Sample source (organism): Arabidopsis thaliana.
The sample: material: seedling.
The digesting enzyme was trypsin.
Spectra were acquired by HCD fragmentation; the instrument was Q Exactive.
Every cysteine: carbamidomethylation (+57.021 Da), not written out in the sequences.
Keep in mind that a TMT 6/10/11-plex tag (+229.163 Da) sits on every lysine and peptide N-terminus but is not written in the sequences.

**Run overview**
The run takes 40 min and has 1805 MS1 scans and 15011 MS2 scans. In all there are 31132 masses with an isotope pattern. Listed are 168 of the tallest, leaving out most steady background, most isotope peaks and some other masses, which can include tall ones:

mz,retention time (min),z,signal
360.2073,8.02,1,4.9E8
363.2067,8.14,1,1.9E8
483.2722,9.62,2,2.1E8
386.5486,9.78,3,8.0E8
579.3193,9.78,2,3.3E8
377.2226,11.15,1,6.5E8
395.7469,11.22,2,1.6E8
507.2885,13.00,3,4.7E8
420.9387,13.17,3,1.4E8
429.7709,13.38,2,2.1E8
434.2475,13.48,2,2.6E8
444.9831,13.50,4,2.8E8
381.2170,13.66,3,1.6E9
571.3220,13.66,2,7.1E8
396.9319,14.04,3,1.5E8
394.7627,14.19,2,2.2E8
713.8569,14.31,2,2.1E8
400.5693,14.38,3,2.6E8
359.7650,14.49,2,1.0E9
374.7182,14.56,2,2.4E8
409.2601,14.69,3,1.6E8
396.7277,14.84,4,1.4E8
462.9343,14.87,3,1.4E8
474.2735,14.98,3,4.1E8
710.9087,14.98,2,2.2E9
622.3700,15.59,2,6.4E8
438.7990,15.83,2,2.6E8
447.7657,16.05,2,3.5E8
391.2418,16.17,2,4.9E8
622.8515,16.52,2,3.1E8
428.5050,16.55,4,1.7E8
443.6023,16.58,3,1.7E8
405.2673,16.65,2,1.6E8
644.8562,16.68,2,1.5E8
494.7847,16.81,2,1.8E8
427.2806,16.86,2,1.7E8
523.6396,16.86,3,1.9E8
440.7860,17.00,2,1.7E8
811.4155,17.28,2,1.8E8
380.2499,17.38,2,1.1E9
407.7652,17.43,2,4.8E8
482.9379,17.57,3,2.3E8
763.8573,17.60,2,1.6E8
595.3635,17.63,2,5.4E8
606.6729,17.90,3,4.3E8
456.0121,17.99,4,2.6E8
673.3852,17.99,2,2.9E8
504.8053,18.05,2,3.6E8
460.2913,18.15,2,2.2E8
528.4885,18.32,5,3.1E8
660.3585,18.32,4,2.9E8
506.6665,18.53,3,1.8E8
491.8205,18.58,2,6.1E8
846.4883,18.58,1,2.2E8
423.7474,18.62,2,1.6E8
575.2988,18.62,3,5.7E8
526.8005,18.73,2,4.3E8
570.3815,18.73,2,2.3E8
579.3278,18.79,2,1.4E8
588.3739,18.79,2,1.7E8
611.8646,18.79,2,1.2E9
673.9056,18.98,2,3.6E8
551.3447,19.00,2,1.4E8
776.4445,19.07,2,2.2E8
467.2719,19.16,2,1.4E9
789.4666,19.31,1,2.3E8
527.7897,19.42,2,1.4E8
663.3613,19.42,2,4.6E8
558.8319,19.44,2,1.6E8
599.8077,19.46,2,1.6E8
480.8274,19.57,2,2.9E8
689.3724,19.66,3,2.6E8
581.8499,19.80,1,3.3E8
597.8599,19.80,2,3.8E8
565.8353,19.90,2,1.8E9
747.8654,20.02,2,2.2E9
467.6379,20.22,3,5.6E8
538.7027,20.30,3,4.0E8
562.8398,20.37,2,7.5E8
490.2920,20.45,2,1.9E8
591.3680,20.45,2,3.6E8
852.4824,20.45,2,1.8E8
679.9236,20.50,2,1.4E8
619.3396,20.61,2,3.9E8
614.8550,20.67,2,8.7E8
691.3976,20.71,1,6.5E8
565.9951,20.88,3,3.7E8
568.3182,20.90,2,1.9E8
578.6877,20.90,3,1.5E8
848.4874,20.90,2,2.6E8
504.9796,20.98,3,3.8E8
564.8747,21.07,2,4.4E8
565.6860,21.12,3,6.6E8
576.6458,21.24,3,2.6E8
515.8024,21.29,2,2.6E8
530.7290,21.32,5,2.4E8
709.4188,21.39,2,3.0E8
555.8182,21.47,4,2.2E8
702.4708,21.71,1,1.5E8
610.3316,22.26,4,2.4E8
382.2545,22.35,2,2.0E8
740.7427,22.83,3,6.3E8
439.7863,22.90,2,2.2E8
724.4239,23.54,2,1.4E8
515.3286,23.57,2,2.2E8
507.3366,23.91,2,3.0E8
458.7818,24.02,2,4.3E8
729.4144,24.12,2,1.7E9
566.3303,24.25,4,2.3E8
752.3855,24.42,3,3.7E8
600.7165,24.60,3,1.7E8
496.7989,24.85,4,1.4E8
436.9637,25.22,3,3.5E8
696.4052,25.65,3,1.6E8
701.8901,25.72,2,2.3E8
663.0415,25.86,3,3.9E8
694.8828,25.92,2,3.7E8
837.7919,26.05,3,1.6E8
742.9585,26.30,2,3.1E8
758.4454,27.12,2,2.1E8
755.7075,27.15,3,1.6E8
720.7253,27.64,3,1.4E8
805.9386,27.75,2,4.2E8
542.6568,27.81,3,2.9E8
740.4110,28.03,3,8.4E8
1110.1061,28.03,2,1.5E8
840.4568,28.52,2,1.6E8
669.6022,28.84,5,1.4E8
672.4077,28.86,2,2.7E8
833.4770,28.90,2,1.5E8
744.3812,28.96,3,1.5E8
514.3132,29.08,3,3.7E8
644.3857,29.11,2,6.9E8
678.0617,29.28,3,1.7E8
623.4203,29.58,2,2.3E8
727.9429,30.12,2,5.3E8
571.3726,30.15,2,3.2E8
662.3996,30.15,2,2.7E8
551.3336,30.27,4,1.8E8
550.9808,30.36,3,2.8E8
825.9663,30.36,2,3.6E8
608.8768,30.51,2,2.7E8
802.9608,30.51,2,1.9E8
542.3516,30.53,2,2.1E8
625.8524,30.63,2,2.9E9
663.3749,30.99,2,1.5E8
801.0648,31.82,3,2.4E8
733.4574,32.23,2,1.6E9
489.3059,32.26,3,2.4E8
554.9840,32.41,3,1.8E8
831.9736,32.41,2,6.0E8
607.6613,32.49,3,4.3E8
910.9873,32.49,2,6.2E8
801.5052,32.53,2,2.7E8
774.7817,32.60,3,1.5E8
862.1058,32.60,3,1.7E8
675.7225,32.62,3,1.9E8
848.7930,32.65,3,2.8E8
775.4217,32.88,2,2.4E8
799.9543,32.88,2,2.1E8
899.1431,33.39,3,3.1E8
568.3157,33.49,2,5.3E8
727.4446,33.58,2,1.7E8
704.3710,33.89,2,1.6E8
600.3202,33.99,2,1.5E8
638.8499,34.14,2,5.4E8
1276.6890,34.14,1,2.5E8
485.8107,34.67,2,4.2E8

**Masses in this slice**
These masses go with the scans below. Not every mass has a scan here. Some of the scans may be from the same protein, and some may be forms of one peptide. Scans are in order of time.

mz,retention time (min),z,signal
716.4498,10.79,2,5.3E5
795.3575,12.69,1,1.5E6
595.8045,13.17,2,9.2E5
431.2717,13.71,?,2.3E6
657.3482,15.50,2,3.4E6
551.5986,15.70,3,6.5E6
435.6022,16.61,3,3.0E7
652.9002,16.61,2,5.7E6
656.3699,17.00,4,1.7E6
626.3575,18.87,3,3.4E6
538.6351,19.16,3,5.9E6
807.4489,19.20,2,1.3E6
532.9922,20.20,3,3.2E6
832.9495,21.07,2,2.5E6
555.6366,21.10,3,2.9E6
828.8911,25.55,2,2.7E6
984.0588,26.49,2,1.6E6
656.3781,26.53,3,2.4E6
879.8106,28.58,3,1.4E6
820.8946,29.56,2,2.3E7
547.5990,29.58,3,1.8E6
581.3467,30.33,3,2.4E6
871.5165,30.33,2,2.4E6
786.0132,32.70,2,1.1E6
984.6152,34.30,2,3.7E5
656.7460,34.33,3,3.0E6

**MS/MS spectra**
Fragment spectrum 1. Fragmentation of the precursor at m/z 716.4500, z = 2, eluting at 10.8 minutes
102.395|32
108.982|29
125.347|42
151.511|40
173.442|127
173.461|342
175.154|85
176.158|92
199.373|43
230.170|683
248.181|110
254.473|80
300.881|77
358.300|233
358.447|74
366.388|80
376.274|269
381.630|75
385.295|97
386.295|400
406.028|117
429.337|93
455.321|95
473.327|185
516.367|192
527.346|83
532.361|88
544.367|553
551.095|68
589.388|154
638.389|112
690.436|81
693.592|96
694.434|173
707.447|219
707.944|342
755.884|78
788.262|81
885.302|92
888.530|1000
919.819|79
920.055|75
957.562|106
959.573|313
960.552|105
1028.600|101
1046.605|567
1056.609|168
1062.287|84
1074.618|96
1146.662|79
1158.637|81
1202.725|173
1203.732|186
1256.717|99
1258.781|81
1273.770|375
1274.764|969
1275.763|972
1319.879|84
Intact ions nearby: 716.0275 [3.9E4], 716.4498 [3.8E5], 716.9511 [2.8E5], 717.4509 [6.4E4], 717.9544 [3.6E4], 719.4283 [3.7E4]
Call: no reliable match

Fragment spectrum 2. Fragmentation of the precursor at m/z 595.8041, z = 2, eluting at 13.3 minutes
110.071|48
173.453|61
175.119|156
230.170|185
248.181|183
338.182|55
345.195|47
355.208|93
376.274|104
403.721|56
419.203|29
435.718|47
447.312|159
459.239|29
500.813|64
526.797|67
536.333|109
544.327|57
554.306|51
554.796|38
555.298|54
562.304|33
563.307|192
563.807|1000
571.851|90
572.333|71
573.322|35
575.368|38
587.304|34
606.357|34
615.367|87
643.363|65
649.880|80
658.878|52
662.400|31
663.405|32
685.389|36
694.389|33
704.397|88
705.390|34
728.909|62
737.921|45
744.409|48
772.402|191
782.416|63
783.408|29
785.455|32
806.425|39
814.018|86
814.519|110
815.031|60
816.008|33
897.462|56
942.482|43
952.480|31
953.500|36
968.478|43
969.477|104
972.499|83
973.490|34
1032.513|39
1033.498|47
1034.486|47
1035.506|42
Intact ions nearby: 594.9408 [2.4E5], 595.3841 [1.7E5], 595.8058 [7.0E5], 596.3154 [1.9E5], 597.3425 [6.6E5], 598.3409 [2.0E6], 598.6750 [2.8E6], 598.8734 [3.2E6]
Call: DNIAEPM[Oxidation]R, probability 0.99
Protein: Signal recognition particle subunit SRP54, chloroplastic (FFC, P37107)
Marked peaks: 175.12 -> y1+ | 230.17 -> tag ion | 345.20 -> b1+ | 355.21 -> y3-CH4SO+ | 419.20 -> y3+ | 459.24 -> b2+ | 544.33 -> a3+ | 554.31 -> b3-H2O+ | 555.30 -> b3-NH3+ | 563.81 -> parent-CH4SO++ | 572.33 -> b3+ | 587.30 -> parent-NH3++ | 615.37 -> a4+ | 643.36 -> b4+ | 744.41 -> a5+ | 772.40 -> b5+ | 782.42 -> y7-CH4SO+

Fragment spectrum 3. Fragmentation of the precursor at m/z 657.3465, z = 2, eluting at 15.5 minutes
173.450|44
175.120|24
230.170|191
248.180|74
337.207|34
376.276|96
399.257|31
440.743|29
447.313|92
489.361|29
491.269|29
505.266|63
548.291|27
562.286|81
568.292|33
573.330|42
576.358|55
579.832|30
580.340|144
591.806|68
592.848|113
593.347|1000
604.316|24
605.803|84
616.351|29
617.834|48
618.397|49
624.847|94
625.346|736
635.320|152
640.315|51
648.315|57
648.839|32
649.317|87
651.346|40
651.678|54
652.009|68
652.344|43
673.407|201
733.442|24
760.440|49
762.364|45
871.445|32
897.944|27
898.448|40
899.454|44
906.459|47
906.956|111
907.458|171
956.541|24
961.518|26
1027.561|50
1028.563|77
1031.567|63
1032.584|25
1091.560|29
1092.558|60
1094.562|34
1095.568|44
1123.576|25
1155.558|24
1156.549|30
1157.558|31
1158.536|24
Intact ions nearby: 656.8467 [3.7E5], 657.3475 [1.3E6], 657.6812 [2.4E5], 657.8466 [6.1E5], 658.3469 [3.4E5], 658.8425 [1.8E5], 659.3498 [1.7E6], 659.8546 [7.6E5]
Call: GM[Oxidation]M[Oxidation]DELK, probability 0.90
Protein: Signal recognition particle subunit SRP54, chloroplastic (FFC, P37107)
Marked peaks: 230.17 -> tag ion | 376.28 -> y1+ | 440.74 -> y5++ | 489.36 -> y2+ | 618.40 -> y3+ | 625.35 -> parent-CH4SO++ | 648.84 -> parent-NH3++ | 733.44 -> y4+

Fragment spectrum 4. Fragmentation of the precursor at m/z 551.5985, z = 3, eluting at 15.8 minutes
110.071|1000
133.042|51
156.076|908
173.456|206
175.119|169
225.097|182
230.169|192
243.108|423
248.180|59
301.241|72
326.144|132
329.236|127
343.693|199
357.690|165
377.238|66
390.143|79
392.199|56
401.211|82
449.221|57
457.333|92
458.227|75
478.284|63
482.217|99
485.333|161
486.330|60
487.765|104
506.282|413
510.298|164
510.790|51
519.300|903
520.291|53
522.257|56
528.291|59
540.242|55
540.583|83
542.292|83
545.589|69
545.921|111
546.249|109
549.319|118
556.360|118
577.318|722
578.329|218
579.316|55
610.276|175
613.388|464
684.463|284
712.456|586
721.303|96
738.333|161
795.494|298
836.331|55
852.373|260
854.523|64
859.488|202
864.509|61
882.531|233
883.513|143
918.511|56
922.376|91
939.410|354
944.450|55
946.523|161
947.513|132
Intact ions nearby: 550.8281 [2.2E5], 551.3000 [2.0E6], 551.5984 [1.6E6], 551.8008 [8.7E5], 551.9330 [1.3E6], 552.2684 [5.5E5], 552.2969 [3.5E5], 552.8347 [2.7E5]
Call: FEAHSNQQFCR, probability 0.99
Protein: 26S proteasome non-ATPase regulatory subunit 3 homolog B (RPN3B, Q9LQR8) (or a close relative)
Marked peaks: 110.07 -> immonium H | 133.04 -> immonium C(cam) | 175.12 -> y1+ | 230.17 -> tag ion | 357.69 -> b4++ | 377.24 -> b1+ | 392.20 -> b5-H2O++ | 401.21 -> b5++ | 449.22 -> b6-H2O++ | 458.23 -> b6++ | 478.28 -> a2+ | 482.22 -> y3+ | 506.28 -> b2+ | 522.26 -> b7++ | 545.59 -> parent-H2O+++ | 545.92 -> parent-NH3+++ | 549.32 -> a3+ | 577.32 -> b3+ | 610.28 -> y4+ | 721.30 -> y5-NH3+ | 738.33 -> y5+ | 852.37 -> y6+ | 922.38 -> y7-NH3+ | 939.41 -> y7+

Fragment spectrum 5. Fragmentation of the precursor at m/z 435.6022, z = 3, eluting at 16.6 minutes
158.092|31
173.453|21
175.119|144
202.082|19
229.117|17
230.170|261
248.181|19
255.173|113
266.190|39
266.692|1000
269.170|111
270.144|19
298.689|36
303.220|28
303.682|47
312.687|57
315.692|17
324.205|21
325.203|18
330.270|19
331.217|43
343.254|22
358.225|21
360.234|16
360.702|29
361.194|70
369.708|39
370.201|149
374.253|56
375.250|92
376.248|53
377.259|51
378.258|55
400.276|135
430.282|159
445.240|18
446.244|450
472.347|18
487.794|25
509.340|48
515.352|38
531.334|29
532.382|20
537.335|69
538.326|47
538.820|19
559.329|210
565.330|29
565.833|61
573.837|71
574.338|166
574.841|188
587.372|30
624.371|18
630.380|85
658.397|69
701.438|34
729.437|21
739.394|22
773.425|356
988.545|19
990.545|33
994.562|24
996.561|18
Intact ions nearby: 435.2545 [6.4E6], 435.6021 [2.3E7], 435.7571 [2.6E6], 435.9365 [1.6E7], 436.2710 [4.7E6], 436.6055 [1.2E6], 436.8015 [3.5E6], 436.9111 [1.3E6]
Call: TDLVDKR, probability 0.99
Protein: Ras-related protein RABH1b (RABH1B, O80501) (or a close relative)
Marked peaks: 158.09 -> y1-NH3+ | 175.12 -> y1+ | 229.12 -> int DL | 230.17 -> tag ion | 266.69 -> y2++ | 303.22 -> a1+ | 315.69 -> y3-NH3++ | 324.21 -> y3++ | 331.22 -> b1+ | 430.28 -> y5++ | 446.24 -> b2+ | 487.79 -> y6++ | 515.35 -> y2-NH3+ | 531.33 -> a3+ | 532.38 -> y2+ | 559.33 -> b3+ | 630.38 -> y3-NH3+ | 658.40 -> b4+ | 773.43 -> b5+

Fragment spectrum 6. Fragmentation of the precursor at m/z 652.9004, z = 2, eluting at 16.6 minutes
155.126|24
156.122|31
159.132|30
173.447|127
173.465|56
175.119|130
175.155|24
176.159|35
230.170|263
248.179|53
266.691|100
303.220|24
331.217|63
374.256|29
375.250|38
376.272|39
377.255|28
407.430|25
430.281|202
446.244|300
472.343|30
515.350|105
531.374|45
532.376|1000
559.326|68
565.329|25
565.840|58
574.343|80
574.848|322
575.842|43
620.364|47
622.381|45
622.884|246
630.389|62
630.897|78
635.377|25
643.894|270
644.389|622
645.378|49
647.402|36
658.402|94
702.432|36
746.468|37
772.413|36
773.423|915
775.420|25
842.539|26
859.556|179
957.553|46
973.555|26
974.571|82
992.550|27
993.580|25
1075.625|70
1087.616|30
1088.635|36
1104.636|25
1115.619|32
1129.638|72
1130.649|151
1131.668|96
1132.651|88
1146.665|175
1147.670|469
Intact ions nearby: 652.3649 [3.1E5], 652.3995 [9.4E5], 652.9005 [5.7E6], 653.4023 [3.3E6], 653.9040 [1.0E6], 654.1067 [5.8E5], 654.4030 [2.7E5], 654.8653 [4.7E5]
The same neutral mass as scan 5, at another charge and at about the same time. The peaks in common include that scan's b1+, b2+, b3+, b4+, b5+, y1+, y2+ and y5++.
Call: TDLVDKR, probability 0.99
Protein: Ras-related protein RABH1b (RABH1B, O80501) (or a close relative)
Marked peaks: 175.12 -> y1+ | 230.17 -> tag ion | 303.22 -> a1+ | 331.22 -> b1+ | 430.28 -> y5++ | 446.24 -> b2+ | 515.35 -> y2-NH3+ | 532.38 -> y2+ | 559.33 -> b3+ | 565.84 -> b6++ | 643.89 -> parent-H2O++ | 644.39 -> parent-NH3++ | 647.40 -> y3+ | 658.40 -> b4+ | 746.47 -> y4+ | 773.42 -> b5+ | 859.56 -> y5+ | 957.55 -> y6-NH3+

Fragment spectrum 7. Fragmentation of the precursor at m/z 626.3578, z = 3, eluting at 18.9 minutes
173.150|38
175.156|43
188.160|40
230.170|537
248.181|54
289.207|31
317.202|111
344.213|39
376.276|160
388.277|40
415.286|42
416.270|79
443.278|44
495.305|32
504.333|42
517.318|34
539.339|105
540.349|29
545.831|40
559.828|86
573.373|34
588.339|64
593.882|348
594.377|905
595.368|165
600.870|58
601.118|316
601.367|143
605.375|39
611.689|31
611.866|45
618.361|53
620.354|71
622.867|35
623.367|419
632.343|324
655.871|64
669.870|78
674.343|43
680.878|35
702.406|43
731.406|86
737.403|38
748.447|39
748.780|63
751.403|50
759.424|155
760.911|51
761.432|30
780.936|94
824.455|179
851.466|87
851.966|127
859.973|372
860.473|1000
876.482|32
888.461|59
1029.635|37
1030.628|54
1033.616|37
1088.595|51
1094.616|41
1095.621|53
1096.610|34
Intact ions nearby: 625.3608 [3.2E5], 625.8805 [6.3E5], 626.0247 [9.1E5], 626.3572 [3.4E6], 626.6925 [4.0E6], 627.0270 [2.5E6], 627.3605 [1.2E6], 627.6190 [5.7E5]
Call: SVTDKEGYYK, probability 0.99
Protein: hypothetical protein (AT9943_LOCUS14298, A0A7G2EWY5)
Marked peaks: 230.17 -> tag ion | 289.21 -> a1+ | 317.20 -> b1+ | 376.28 -> y1+ | 388.28 -> a2+ | 416.27 -> b2+ | 495.31 -> b5++ | 517.32 -> b3+ | 539.34 -> y2+ | 559.83 -> b6++ | 588.34 -> b7++ | 620.35 -> parent-H2O+++ | 623.37 -> y6++ | 632.34 -> b4+ | 669.87 -> b8++ | 680.88 -> y7++ | 702.41 -> y3+ | 731.41 -> y8++ | 751.40 -> b9++ | 759.42 -> y4+ | 780.94 -> y9++ | 888.46 -> y5+

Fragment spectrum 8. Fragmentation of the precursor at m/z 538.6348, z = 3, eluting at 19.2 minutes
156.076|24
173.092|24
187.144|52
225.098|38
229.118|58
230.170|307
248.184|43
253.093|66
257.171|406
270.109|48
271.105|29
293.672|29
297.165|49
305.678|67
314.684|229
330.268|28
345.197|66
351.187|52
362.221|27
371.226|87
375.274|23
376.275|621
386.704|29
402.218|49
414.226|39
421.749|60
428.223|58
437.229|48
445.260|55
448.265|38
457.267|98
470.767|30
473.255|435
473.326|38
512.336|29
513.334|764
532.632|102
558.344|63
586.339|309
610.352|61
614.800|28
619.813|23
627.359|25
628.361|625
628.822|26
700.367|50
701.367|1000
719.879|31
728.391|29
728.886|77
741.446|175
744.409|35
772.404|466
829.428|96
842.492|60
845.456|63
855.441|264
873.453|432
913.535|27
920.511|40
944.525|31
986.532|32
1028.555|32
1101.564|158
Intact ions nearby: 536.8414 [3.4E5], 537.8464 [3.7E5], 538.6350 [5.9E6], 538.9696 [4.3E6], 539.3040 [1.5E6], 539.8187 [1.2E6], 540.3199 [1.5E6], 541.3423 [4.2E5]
Call: DGAIDATIDHK, probability 0.99
Protein: 26S proteasome non-ATPase regulatory subunit 3 homolog B (RPN3B, Q9LQR8) (or a close relative)
Marked peaks: 173.09 -> int AT | 225.10 -> int DH-CO | 229.12 -> int ID | 230.17 -> tag ion | 253.09 -> int DH | 257.17 -> y2++ | 305.68 -> y3-H2O++ | 314.68 -> y3++ | 345.20 -> b1+ | 362.22 -> y4-H2O++ | 371.23 -> y4++ | 376.28 -> y1+ | 402.22 -> b2+ | 421.75 -> y5++ | 445.26 -> a3+ | 448.27 -> y6-H2O++ | 457.27 -> y6++ | 473.26 -> b3+ | 513.33 -> y2+ | 532.63 -> parent-H2O+++ | 558.34 -> a4+ | 586.34 -> b4+ | 610.35 -> y3-H2O+ | 619.81 -> b10++ | 628.36 -> y3+ | 701.37 -> b5+ | 741.45 -> y4+ | 744.41 -> a6+ | 772.40 -> b6+ | 842.49 -> y5+ | 845.46 -> a7+ | 855.44 -> b7-H2O+ | 873.45 -> b7+ | 913.54 -> y6+ | 986.53 -> b8+ | 1028.56 -> y7+ | 1101.56 -> b9+

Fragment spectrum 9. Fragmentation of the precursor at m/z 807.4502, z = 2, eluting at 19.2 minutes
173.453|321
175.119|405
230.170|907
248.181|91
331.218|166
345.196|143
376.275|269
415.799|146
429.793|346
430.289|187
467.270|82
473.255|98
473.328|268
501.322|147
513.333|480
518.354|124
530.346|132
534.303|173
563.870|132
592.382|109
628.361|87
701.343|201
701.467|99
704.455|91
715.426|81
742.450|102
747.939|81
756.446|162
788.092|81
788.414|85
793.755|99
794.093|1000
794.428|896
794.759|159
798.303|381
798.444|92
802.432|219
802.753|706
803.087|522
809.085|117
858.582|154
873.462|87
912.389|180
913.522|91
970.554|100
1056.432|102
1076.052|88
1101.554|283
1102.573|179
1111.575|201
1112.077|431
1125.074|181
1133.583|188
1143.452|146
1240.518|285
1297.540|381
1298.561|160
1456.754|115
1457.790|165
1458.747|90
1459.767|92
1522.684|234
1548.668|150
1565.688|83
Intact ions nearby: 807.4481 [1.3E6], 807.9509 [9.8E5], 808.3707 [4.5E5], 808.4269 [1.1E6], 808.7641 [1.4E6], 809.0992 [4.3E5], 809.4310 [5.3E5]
Same neutral mass as scan 8, in a different charge state and at about the same time. The peaks in common include scan 8's b1+, b3+, b9+, y1+, y2+, y3+ and y6+.
Call: DGAIDATIDHK, probability 0.90
Protein: 26S proteasome non-ATPase regulatory subunit 3 homolog B (RPN3B, Q9LQR8) (or a close relative)
Marked peaks: 230.17 -> tag ion | 345.20 -> b1+ | 376.28 -> y1+ | 473.26 -> b3+ | 513.33 -> y2+ | 628.36 -> y3+ | 798.44 -> parent-H2O++ | 913.52 -> y6+ | 1101.55 -> b9+

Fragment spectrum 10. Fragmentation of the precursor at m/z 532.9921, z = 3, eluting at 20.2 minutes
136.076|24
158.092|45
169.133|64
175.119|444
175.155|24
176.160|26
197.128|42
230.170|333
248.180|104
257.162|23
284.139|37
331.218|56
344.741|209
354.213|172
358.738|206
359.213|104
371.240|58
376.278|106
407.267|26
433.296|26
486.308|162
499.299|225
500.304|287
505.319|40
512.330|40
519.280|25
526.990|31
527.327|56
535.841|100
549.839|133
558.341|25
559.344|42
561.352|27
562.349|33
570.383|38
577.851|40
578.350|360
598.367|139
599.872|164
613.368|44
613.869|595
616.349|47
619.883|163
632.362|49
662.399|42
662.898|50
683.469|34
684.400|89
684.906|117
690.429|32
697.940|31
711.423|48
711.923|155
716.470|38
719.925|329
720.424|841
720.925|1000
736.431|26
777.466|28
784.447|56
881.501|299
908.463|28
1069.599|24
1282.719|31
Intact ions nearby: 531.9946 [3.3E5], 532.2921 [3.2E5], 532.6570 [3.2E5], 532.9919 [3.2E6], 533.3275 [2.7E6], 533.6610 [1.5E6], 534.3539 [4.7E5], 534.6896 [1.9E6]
Call: EKPWVGAPVR, probability 0.99
Protein: F1K23.12 (Q9SHQ0)
Marked peaks: 158.09 -> y1-NH3+ | 169.13 -> int PV-CO | 175.12 -> y1+ | 197.13 -> int PV | 230.17 -> tag ion | 257.16 -> y2-NH3+ | 284.14 -> int PW | 331.22 -> a1+ | 354.21 -> y3-NH3+ | 358.74 -> b2++ | 359.21 -> b1+ | 371.24 -> y3+ | 407.27 -> b3++ | 499.30 -> y5+ | 500.30 -> b4++ | 526.99 -> parent-H2O+++ | 527.33 -> parent-H2O+++ iso1 | 549.84 -> b5++ | 578.35 -> b6++ | 598.37 -> y6+ | 613.87 -> b7++ | 619.88 -> y9++ | 662.40 -> b8++ | 662.90 -> b8++ iso1 | 711.92 -> b9++ | 716.47 -> b2+ | 784.45 -> y7+ | 881.50 -> y8+

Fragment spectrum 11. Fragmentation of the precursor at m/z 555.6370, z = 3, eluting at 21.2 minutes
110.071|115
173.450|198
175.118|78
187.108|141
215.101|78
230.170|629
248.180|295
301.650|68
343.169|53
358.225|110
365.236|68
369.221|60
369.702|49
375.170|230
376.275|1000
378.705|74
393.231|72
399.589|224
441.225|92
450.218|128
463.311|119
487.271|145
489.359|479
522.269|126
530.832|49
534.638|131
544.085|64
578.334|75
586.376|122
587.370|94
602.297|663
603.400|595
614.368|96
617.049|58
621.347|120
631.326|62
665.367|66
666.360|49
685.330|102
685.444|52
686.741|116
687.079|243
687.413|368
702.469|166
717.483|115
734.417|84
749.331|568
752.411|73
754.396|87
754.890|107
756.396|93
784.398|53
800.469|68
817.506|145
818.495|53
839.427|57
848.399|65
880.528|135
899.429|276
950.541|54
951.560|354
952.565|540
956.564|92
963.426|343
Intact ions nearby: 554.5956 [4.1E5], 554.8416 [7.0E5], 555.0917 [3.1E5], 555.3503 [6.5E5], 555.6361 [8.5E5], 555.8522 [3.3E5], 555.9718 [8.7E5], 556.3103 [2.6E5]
Call: QEDM[Oxidation]VDVNLK, probability 0.99
Protein: Ras-related protein RABH1b (RABH1B, O80501) (or a close relative)
Marked peaks: 187.11 -> int VD-CO | 215.10 -> int VD | 230.17 -> tag ion | 358.23 -> b1+ | 376.28 -> y1+ | 487.27 -> b2+ | 489.36 -> y2+ | 586.38 -> y3-NH3+ | 602.30 -> b3+ | 603.40 -> y3+ | 685.33 -> b4-CH4SO+ | 685.44 -> y4-NH3+ | 702.47 -> y4+ | 749.33 -> b4+ | 784.40 -> b5-CH4SO+ | 800.47 -> y5-NH3+ | 848.40 -> b5+ | 899.43 -> b6-CH4SO+ | 963.43 -> b6+

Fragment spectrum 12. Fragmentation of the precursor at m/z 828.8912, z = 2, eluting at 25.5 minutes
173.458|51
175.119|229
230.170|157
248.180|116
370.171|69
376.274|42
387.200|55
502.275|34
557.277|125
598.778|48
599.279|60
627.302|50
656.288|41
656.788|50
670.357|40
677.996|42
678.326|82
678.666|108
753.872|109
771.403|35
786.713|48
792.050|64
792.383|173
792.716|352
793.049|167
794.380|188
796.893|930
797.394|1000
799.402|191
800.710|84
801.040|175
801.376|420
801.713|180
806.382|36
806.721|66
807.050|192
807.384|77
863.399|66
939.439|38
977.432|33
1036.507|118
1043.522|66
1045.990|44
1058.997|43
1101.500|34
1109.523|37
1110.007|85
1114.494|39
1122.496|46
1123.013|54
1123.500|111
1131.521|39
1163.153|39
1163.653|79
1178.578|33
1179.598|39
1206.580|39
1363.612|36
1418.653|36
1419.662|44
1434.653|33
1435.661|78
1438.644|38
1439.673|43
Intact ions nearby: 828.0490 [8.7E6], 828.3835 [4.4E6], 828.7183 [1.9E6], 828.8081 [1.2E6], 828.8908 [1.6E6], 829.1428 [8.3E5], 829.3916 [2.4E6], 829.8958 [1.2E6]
Call: M[Oxidation]EDLEPFYPDR, probability 0.90
Protein: Signal recognition particle subunit SRP54, chloroplastic (FFC, P37107)
Marked peaks: 175.12 -> y1+ | 230.17 -> tag ion | 370.17 -> y3-NH3+ | 387.20 -> y3+ | 557.28 -> b3-CH4SO+ | 670.36 -> b4-CH4SO+ | 794.38 -> y6+ | 796.89 -> parent-CH4SO++ | 797.39 -> parent-CH4SO++ iso1 | 799.40 -> b5-CH4SO+ | 863.40 -> b5+ | 1036.51 -> y8+ | 1043.52 -> b7-CH4SO+ | 1206.58 -> b8-CH4SO+

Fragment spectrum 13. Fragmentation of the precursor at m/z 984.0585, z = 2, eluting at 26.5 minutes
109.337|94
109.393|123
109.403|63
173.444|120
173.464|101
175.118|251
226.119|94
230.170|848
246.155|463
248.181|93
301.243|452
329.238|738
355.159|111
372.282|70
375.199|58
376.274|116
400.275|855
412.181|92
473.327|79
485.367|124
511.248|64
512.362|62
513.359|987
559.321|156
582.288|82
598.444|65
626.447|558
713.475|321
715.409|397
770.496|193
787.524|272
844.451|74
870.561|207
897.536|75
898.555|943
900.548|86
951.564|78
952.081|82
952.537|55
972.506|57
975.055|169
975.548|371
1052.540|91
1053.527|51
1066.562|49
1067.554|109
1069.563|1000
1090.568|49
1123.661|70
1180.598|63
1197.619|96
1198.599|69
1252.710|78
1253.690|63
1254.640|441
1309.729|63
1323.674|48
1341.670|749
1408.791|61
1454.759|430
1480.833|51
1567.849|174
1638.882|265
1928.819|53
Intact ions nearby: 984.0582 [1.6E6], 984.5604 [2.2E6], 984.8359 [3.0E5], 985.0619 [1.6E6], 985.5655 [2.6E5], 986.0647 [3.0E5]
Call: VALLSGQPQEGVAIEAR, probability 0.99
Protein: hypothetical protein (AT9943_LOCUS14298, A0A7G2EWY5)
Marked peaks: 175.12 -> y1+ | 226.12 -> int QP | 230.17 -> tag ion | 246.16 -> y2+ | 301.24 -> a1+ | 329.24 -> b1+ | 355.16 -> int PQE | 372.28 -> a2+ | 375.20 -> y3+ | 400.28 -> b2+ | 412.18 -> int PQEG | 485.37 -> a3+ | 511.25 -> int PQEGV | 513.36 -> b3+ | 559.32 -> y5+ | 582.29 -> int PQEGVA | 598.44 -> a4+ | 626.45 -> b4+ | 713.48 -> b5+ | 715.41 -> y7+ | 770.50 -> b6+ | 844.45 -> y8+ | 870.56 -> a7+ | 898.56 -> b7+ | 972.51 -> y9+ | 975.06 -> parent-H2O++ | 975.55 -> parent-NH3++ | 1052.54 -> y10-NH3+ | 1069.56 -> y10+ | 1123.66 -> b9+ | 1180.60 -> y11-NH3+ | 1197.62 -> y11+ | 1252.71 -> b10+ | 1254.64 -> y12+ | 1309.73 -> b11+ | 1323.67 -> y13-H2O+ | 1341.67 -> y13+ | 1408.79 -> b12+ | 1454.76 -> y14+ | 1567.85 -> y15+ | 1638.88 -> y16+

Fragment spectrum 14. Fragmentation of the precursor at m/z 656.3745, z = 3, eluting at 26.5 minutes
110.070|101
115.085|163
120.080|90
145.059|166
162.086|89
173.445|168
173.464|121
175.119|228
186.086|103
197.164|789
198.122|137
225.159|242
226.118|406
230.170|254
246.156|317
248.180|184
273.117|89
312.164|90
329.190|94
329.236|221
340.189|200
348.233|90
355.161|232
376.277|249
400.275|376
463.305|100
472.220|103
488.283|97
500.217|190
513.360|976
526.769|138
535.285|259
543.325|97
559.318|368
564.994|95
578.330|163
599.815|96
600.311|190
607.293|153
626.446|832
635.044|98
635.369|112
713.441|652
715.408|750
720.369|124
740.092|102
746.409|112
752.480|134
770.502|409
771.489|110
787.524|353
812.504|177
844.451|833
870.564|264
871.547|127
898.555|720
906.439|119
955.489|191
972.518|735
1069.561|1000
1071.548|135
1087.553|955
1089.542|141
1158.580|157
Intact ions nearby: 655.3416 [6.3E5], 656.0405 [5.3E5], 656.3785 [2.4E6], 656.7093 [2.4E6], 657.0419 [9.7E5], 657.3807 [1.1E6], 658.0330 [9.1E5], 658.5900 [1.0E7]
The same neutral mass as scan 13, in a different charge state and at about the same time. Shared peaks include scan 13's b7+, y1+, y2+, y5+, y7+, y8+, y9+ and y10+.
Call: VALLSGQPQEGVAIEAR, probability 0.99
Protein: hypothetical protein (AT9943_LOCUS14298, A0A7G2EWY5)
Marked peaks: 145.06 -> int SG | 175.12 -> y1+ | 186.09 -> int GQ | 198.12 -> int QP-CO | 226.12 -> int QP | 230.17 -> tag ion | 246.16 -> y2+ | 273.12 -> int SGQ | 329.24 -> b1+ | 355.16 -> int PQE | 400.28 -> b2+ | 488.28 -> y4+ | 513.36 -> b3+ | 526.77 -> y10-NH3++ | 535.29 -> y10++ | 559.32 -> y5+ | 626.45 -> b4+ | 715.41 -> y7+ | 752.48 -> b6-H2O+ | 770.50 -> b6+ | 844.45 -> y8+ | 870.56 -> a7+ | 898.56 -> b7+ | 955.49 -> y9-NH3+ | 972.52 -> y9+ | 1069.56 -> y10+

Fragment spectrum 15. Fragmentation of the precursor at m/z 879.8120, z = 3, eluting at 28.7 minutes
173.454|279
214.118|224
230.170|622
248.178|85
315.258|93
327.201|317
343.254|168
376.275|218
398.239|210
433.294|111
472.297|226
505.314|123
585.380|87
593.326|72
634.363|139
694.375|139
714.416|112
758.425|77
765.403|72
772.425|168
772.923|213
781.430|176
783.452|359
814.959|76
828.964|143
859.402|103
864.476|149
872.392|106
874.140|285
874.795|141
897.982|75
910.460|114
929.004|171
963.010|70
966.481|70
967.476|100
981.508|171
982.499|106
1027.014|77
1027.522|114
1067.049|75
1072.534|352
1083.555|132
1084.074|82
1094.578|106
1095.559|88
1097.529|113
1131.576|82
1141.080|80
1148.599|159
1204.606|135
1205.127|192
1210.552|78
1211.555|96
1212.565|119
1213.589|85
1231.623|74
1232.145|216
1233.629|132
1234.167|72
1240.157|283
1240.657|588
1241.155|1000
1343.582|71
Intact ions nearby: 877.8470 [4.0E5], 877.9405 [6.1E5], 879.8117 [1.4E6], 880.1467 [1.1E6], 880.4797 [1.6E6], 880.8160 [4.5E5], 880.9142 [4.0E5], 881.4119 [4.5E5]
Call: LEIEENDNKLAEFEEK, probability 0.99
Protein: 8-amino-7-oxononanoate synthase (MZB10.8, Q9SS82)
Marked peaks: 230.17 -> tag ion | 315.26 -> a1+ | 343.25 -> b1+ | 376.28 -> y1+ | 472.30 -> b2+ | 505.31 -> y2+ | 585.38 -> b3+ | 634.36 -> y3+ | 714.42 -> b4+ | 772.43 -> b9++ | 772.92 -> b9++ iso1 | 781.43 -> y4+ | 783.45 -> y9++ | 828.96 -> b10++ | 864.48 -> b11++ | 874.14 -> parent-NH3+++ | 897.98 -> y11++ | 910.46 -> y5+ | 929.00 -> b12++ | 981.51 -> y6+ | 1027.01 -> y13++ | 1027.52 -> y13++ iso1 | 1067.05 -> b14++ | 1072.53 -> b7+ | 1083.56 -> y14++ | 1094.58 -> y7+ | 1131.58 -> b15++

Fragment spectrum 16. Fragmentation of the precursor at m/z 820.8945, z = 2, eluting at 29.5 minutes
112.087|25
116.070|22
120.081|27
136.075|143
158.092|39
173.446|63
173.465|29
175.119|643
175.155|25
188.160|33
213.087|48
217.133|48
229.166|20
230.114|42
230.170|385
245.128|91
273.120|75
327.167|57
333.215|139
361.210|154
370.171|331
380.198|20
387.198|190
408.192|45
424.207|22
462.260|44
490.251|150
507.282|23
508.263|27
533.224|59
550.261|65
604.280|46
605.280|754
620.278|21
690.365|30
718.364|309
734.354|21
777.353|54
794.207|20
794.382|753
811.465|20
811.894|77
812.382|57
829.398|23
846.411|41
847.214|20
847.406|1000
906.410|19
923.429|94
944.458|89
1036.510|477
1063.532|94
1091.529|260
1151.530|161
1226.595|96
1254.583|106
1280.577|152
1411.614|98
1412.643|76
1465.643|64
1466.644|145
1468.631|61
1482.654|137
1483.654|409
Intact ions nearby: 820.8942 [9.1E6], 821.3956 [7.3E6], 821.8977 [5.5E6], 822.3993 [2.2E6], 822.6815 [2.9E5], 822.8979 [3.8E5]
Compared with scan 12, the neutral mass is about 15.99 Da lighter. The peaks in common include scan 12's y1+, y3+, y6+ and y8+. Moved by the same mass: that scan's b5+ to 847.41.
Call: MEDLEPFYPDR, probability 0.99
Protein: Signal recognition particle subunit SRP54, chloroplastic (FFC, P37107)
Marked peaks: 112.09 -> immonium R-NH3 | 120.08 -> immonium F | 136.08 -> immonium Y | 158.09 -> y1-NH3+ | 175.12 -> y1+ | 213.09 -> int PD | 217.13 -> int PF-CO | 230.17 -> tag ion | 245.13 -> int PF | 273.12 -> y2-NH3+ | 333.22 -> a1+ | 361.21 -> b1+ | 370.17 -> y3-NH3+ | 387.20 -> y3+ | 408.19 -> int PFY | 462.26 -> a2+ | 490.25 -> b2+ | 550.26 -> y4+ | 605.28 -> b3+ | 690.37 -> a4+ | 718.36 -> b4+ | 777.35 -> y6-NH3+ | 794.38 -> y6+ | 811.89 -> parent-H2O++ | 812.38 -> parent-NH3++ | 829.40 -> b5-H2O+ | 847.41 -> b5+ | 923.43 -> y7+ | 944.46 -> b6+ | 1036.51 -> y8+ | 1063.53 -> a7+ | 1091.53 -> b7+ | 1151.53 -> y9+ | 1226.60 -> a8+ | 1254.58 -> b8+ | 1280.58 -> y10+

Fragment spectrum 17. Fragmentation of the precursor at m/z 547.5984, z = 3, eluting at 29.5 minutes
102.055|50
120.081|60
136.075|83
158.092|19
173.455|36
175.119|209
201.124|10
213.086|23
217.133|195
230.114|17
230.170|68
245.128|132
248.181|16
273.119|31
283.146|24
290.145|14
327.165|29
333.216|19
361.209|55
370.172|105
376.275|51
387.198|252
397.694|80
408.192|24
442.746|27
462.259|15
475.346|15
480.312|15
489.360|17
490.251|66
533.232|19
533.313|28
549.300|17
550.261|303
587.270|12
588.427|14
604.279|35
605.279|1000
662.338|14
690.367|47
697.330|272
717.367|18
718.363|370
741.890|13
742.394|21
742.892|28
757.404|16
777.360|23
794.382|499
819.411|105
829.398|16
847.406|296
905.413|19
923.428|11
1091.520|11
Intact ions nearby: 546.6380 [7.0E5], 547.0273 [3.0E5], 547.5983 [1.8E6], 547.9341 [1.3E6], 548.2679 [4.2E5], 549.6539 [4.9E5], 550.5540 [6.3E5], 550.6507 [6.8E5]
Same neutral mass as scan 16, at another charge and at about the same time. Shared peaks include scan 16's b4+, b5+, b7+, y1+, y3+, y4+, y6+ and y7+.
Call: MEDLEPFYPDR, probability 0.99
Protein: Signal recognition particle subunit SRP54, chloroplastic (FFC, P37107)
Marked peaks: 102.06 -> immonium E | 120.08 -> immonium F | 136.08 -> immonium Y | 158.09 -> y1-NH3+ | 175.12 -> y1+ | 213.09 -> int PD | 217.13 -> int PF-CO | 230.17 -> tag ion | 245.13 -> int PF | 273.12 -> y2-NH3+ | 290.15 -> y2+ | 333.22 -> a1+ | 361.21 -> b1+ | 370.17 -> y3-NH3+ | 387.20 -> y3+ | 397.69 -> y6++ | 408.19 -> int PFY | 462.26 -> a2+ | 490.25 -> b2+ | 533.23 -> y4-NH3+ | 550.26 -> y4+ | 587.27 -> b3-H2O+ | 605.28 -> b3+ | 690.37 -> a4+ | 697.33 -> y5+ | 718.36 -> b4+ | 777.36 -> y6-NH3+ | 794.38 -> y6+ | 819.41 -> a5+ | 829.40 -> b5-H2O+ | 847.41 -> b5+ | 905.41 -> y7-H2O+ | 923.43 -> y7+ | 1091.52 -> b7+

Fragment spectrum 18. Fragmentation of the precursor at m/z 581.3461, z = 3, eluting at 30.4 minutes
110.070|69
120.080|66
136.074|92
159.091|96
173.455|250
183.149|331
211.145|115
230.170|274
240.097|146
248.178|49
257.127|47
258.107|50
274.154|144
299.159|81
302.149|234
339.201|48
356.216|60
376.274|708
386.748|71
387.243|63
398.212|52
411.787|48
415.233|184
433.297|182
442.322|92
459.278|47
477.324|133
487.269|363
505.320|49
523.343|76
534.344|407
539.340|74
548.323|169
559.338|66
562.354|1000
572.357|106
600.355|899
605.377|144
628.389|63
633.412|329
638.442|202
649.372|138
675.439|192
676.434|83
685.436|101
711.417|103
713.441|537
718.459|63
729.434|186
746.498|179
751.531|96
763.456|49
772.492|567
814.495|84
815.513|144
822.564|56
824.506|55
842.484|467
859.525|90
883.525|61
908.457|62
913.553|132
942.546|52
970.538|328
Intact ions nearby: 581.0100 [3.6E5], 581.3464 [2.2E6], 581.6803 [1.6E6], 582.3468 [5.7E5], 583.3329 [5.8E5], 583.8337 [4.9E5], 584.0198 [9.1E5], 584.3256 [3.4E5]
Call: AGELIEQPIWK, probability 0.99
Protein: F1K23.12 (Q9SHQ0)
Marked peaks: 159.09 -> immonium W | 183.15 -> int PI-CO | 211.15 -> int PI | 230.17 -> tag ion | 240.10 -> int EQ-H2O | 258.11 -> int EQ | 339.20 -> int QPI | 356.22 -> int ELI | 376.27 -> y1+ | 386.75 -> y4++ | 459.28 -> a3+ | 487.27 -> b3+ | 562.35 -> y2+ | 572.36 -> a4+ | 600.36 -> b4+ | 628.39 -> y8++ | 675.44 -> y3+ | 713.44 -> b5+ | 772.49 -> y4+ | 842.48 -> b6+ | 883.53 -> y5-NH3+ | 942.55 -> a7+ | 970.54 -> b7+

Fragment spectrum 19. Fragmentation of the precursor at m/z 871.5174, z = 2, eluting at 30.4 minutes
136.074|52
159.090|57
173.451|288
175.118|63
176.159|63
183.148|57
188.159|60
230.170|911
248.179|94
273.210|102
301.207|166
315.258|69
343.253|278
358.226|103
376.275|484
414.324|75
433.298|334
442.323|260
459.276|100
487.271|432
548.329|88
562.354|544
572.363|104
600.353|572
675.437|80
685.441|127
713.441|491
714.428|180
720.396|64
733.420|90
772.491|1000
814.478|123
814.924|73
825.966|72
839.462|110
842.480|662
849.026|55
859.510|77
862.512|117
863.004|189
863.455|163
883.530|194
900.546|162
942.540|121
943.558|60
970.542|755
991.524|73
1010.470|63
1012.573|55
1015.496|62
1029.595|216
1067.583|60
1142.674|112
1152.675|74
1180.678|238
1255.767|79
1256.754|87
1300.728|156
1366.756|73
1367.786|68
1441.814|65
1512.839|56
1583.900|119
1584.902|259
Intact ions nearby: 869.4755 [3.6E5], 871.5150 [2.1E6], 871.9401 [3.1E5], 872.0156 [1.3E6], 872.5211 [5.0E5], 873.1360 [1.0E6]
Same neutral mass as scan 18, in a different charge state and at about the same time. Recurring here: scan 18's b4+, b5+, b6+, b7+, y1+, y2+, y3+ and y4+.
Call: AGELIEQPIWK, probability 0.99
Protein: F1K23.12 (Q9SHQ0)
Marked peaks: 159.09 -> immonium W | 230.17 -> tag ion | 273.21 -> a1+ | 301.21 -> b1+ | 358.23 -> b2+ | 376.28 -> y1+ | 459.28 -> a3+ | 487.27 -> b3+ | 562.35 -> y2+ | 572.36 -> a4+ | 600.35 -> b4+ | 675.44 -> y3+ | 685.44 -> a5+ | 713.44 -> b5+ | 772.49 -> y4+ | 842.48 -> b6+ | 862.51 -> parent-H2O++ | 863.00 -> parent-NH3++ | 883.53 -> y5-NH3+ | 900.55 -> y5+ | 942.54 -> a7+ | 970.54 -> b7+ | 1012.57 -> y6-NH3+ | 1029.60 -> y6+ | 1067.58 -> b8+ | 1142.67 -> y7+ | 1152.68 -> a9+ | 1180.68 -> b9+ | 1255.77 -> y8+ | 1366.76 -> b10+ | 1367.79 -> y9-NH3+ | 1441.81 -> y10+

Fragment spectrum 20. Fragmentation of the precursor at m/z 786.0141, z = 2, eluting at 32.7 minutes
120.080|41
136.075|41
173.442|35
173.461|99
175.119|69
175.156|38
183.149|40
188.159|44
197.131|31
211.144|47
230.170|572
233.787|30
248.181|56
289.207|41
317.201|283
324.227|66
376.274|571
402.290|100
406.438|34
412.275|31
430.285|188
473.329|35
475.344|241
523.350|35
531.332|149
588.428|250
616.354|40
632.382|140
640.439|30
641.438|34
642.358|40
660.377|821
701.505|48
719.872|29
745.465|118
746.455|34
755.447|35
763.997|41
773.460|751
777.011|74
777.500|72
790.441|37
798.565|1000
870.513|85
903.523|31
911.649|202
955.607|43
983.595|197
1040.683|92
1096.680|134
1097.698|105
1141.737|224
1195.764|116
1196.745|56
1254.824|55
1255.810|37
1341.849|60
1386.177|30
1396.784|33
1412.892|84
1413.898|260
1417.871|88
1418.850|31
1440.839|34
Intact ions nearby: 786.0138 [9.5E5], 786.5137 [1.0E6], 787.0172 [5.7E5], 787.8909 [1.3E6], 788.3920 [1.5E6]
Call: SITELPILVK, probability 0.99
Protein: Peroxisomal (S)-2-hydroxyacid oxidase GLO3 (GLO3, Q24JJ8)
Marked peaks: 183.15 -> int LP-CO | 211.14 -> int LP | 230.17 -> tag ion | 289.21 -> a1+ | 317.20 -> b1+ | 324.23 -> int LPI | 376.27 -> y1+ | 402.29 -> a2+ | 412.28 -> b2-H2O+ | 430.29 -> b2+ | 475.34 -> y2+ | 531.33 -> b3+ | 588.43 -> y3+ | 632.38 -> a4+ | 660.38 -> b4+ | 701.51 -> y4+ | 745.47 -> a5+ | 755.45 -> b5-H2O+ | 773.46 -> b5+ | 777.01 -> parent-H2O++ | 777.50 -> parent-NH3++ | 798.57 -> y5+ | 870.51 -> b6+ | 911.65 -> y6+ | 955.61 -> a7+ | 983.60 -> b7+ | 1040.68 -> y7+ | 1096.68 -> b8+ | 1141.74 -> y8+ | 1254.82 -> y9+

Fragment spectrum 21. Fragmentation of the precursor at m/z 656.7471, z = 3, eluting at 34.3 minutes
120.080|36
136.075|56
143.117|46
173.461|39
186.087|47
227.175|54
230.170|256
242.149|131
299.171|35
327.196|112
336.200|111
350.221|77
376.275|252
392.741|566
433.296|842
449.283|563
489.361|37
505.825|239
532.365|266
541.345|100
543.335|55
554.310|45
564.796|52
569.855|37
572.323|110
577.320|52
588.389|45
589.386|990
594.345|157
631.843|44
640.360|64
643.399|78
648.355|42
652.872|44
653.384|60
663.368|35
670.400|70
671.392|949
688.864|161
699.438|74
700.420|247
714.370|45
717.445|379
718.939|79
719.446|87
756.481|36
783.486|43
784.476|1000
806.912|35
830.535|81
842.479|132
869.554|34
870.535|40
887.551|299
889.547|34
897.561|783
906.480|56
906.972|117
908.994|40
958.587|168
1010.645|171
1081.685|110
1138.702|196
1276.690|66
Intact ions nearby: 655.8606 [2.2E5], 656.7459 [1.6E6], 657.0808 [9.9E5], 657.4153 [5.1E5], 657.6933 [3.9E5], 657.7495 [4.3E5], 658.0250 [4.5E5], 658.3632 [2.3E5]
Call: SGPTVILLAGLQGVGK, probability 0.99
Protein: Signal recognition particle subunit SRP54, chloroplastic (FFC, P37107)
Marked peaks: 186.09 -> int QG | 227.18 -> int IL | 230.17 -> tag ion | 242.15 -> int LQ | 299.17 -> int GLQ | 376.28 -> y1+ | 433.30 -> y2+ | 532.37 -> y3+ | 554.31 -> b4-H2O+ | 572.32 -> b4+ | 589.39 -> y4+ | 643.40 -> a5+ | 653.38 -> b5-H2O+ | 671.39 -> b5+ | 700.42 -> y5-NH3+ | 717.45 -> y5+ | 756.48 -> a6+ | 784.48 -> b6+ | 830.54 -> y6+ | 887.55 -> y7+ | 897.56 -> b7+ | 958.59 -> y8+ | 1010.65 -> b8+ | 1081.69 -> b9+ | 1138.70 -> b10+

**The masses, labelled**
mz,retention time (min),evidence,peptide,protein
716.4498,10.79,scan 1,no label,-
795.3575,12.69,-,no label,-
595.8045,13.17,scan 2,DNIAEPM[Oxidation]R,FFC
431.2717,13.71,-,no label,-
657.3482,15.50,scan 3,GM[Oxidation]M[Oxidation]DELK,FFC
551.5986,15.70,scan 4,FEAHSNQQFCR,RPN3B (or a close relative)
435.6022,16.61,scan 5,TDLVDKR,RABH1B (or a close relative)
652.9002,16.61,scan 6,TDLVDKR,RABH1B (or a close relative)
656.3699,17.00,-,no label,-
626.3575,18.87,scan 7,SVTDKEGYYK,hypothetical protein (A0A7G2EWY5)
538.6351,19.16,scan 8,DGAIDATIDHK,RPN3B (or a close relative)
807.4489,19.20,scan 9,DGAIDATIDHK,RPN3B (or a close relative)
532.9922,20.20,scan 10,EKPWVGAPVR,F1K23.12 (Q9SHQ0)
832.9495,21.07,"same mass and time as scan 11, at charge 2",QEDM[Oxidation]VDVNLK,RABH1B (or a close relative)
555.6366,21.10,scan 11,QEDM[Oxidation]VDVNLK,RABH1B (or a close relative)
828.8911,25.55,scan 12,M[Oxidation]EDLEPFYPDR,FFC
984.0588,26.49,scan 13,VALLSGQPQEGVAIEAR,hypothetical protein (A0A7G2EWY5)
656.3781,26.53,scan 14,VALLSGQPQEGVAIEAR,hypothetical protein (A0A7G2EWY5)
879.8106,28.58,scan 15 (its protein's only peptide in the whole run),LEIEENDNKLAEFEEK,MZB10.8 (rests on one peptide)
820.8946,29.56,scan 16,MEDLEPFYPDR,FFC
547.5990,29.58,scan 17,MEDLEPFYPDR,FFC
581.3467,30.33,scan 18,AGELIEQPIWK,F1K23.12 (Q9SHQ0)
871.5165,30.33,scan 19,AGELIEQPIWK,F1K23.12 (Q9SHQ0)
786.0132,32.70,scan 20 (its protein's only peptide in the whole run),SITELPILVK,GLO3 (rests on one peptide)
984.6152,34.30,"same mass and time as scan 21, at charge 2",SGPTVILLAGLQGVGK,FFC
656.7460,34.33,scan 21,SGPTVILLAGLQGVGK,FFC

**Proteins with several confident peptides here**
- Scans 2, 3, 12, 16, 17 and 21: 4 peptides of Signal recognition particle subunit SRP54, chloroplastic (FFC, P37107). These scans cover residues 101-108, 174-189, 275-281 and 354-364 of its 564 residues.
- Scans 4, 8 and 9: 2 peptides of 26S proteasome non-ATPase regulatory subunit 3 homolog B (RPN3B, Q9LQR8). These scans cover residues 230-240 and 399-409 of its 487 residues. Each could also come from a close relative.
- Scans 5, 6 and 11: 2 peptides of Ras-related protein RABH1b (RABH1B, O80501). These scans cover residues 124-130 and 181-190 of its 208 residues. Each could also come from a close relative.
- Scans 7, 13 and 14: 2 peptides of hypothetical protein (AT9943_LOCUS14298, A0A7G2EWY5). These scans cover residues 392-401 and 981-997 of its 1230 residues.
- Scans 10, 18 and 19: 2 peptides of F1K23.12 (Q9SHQ0). These scans cover residues 202-211 and 317-327 of its 480 residues.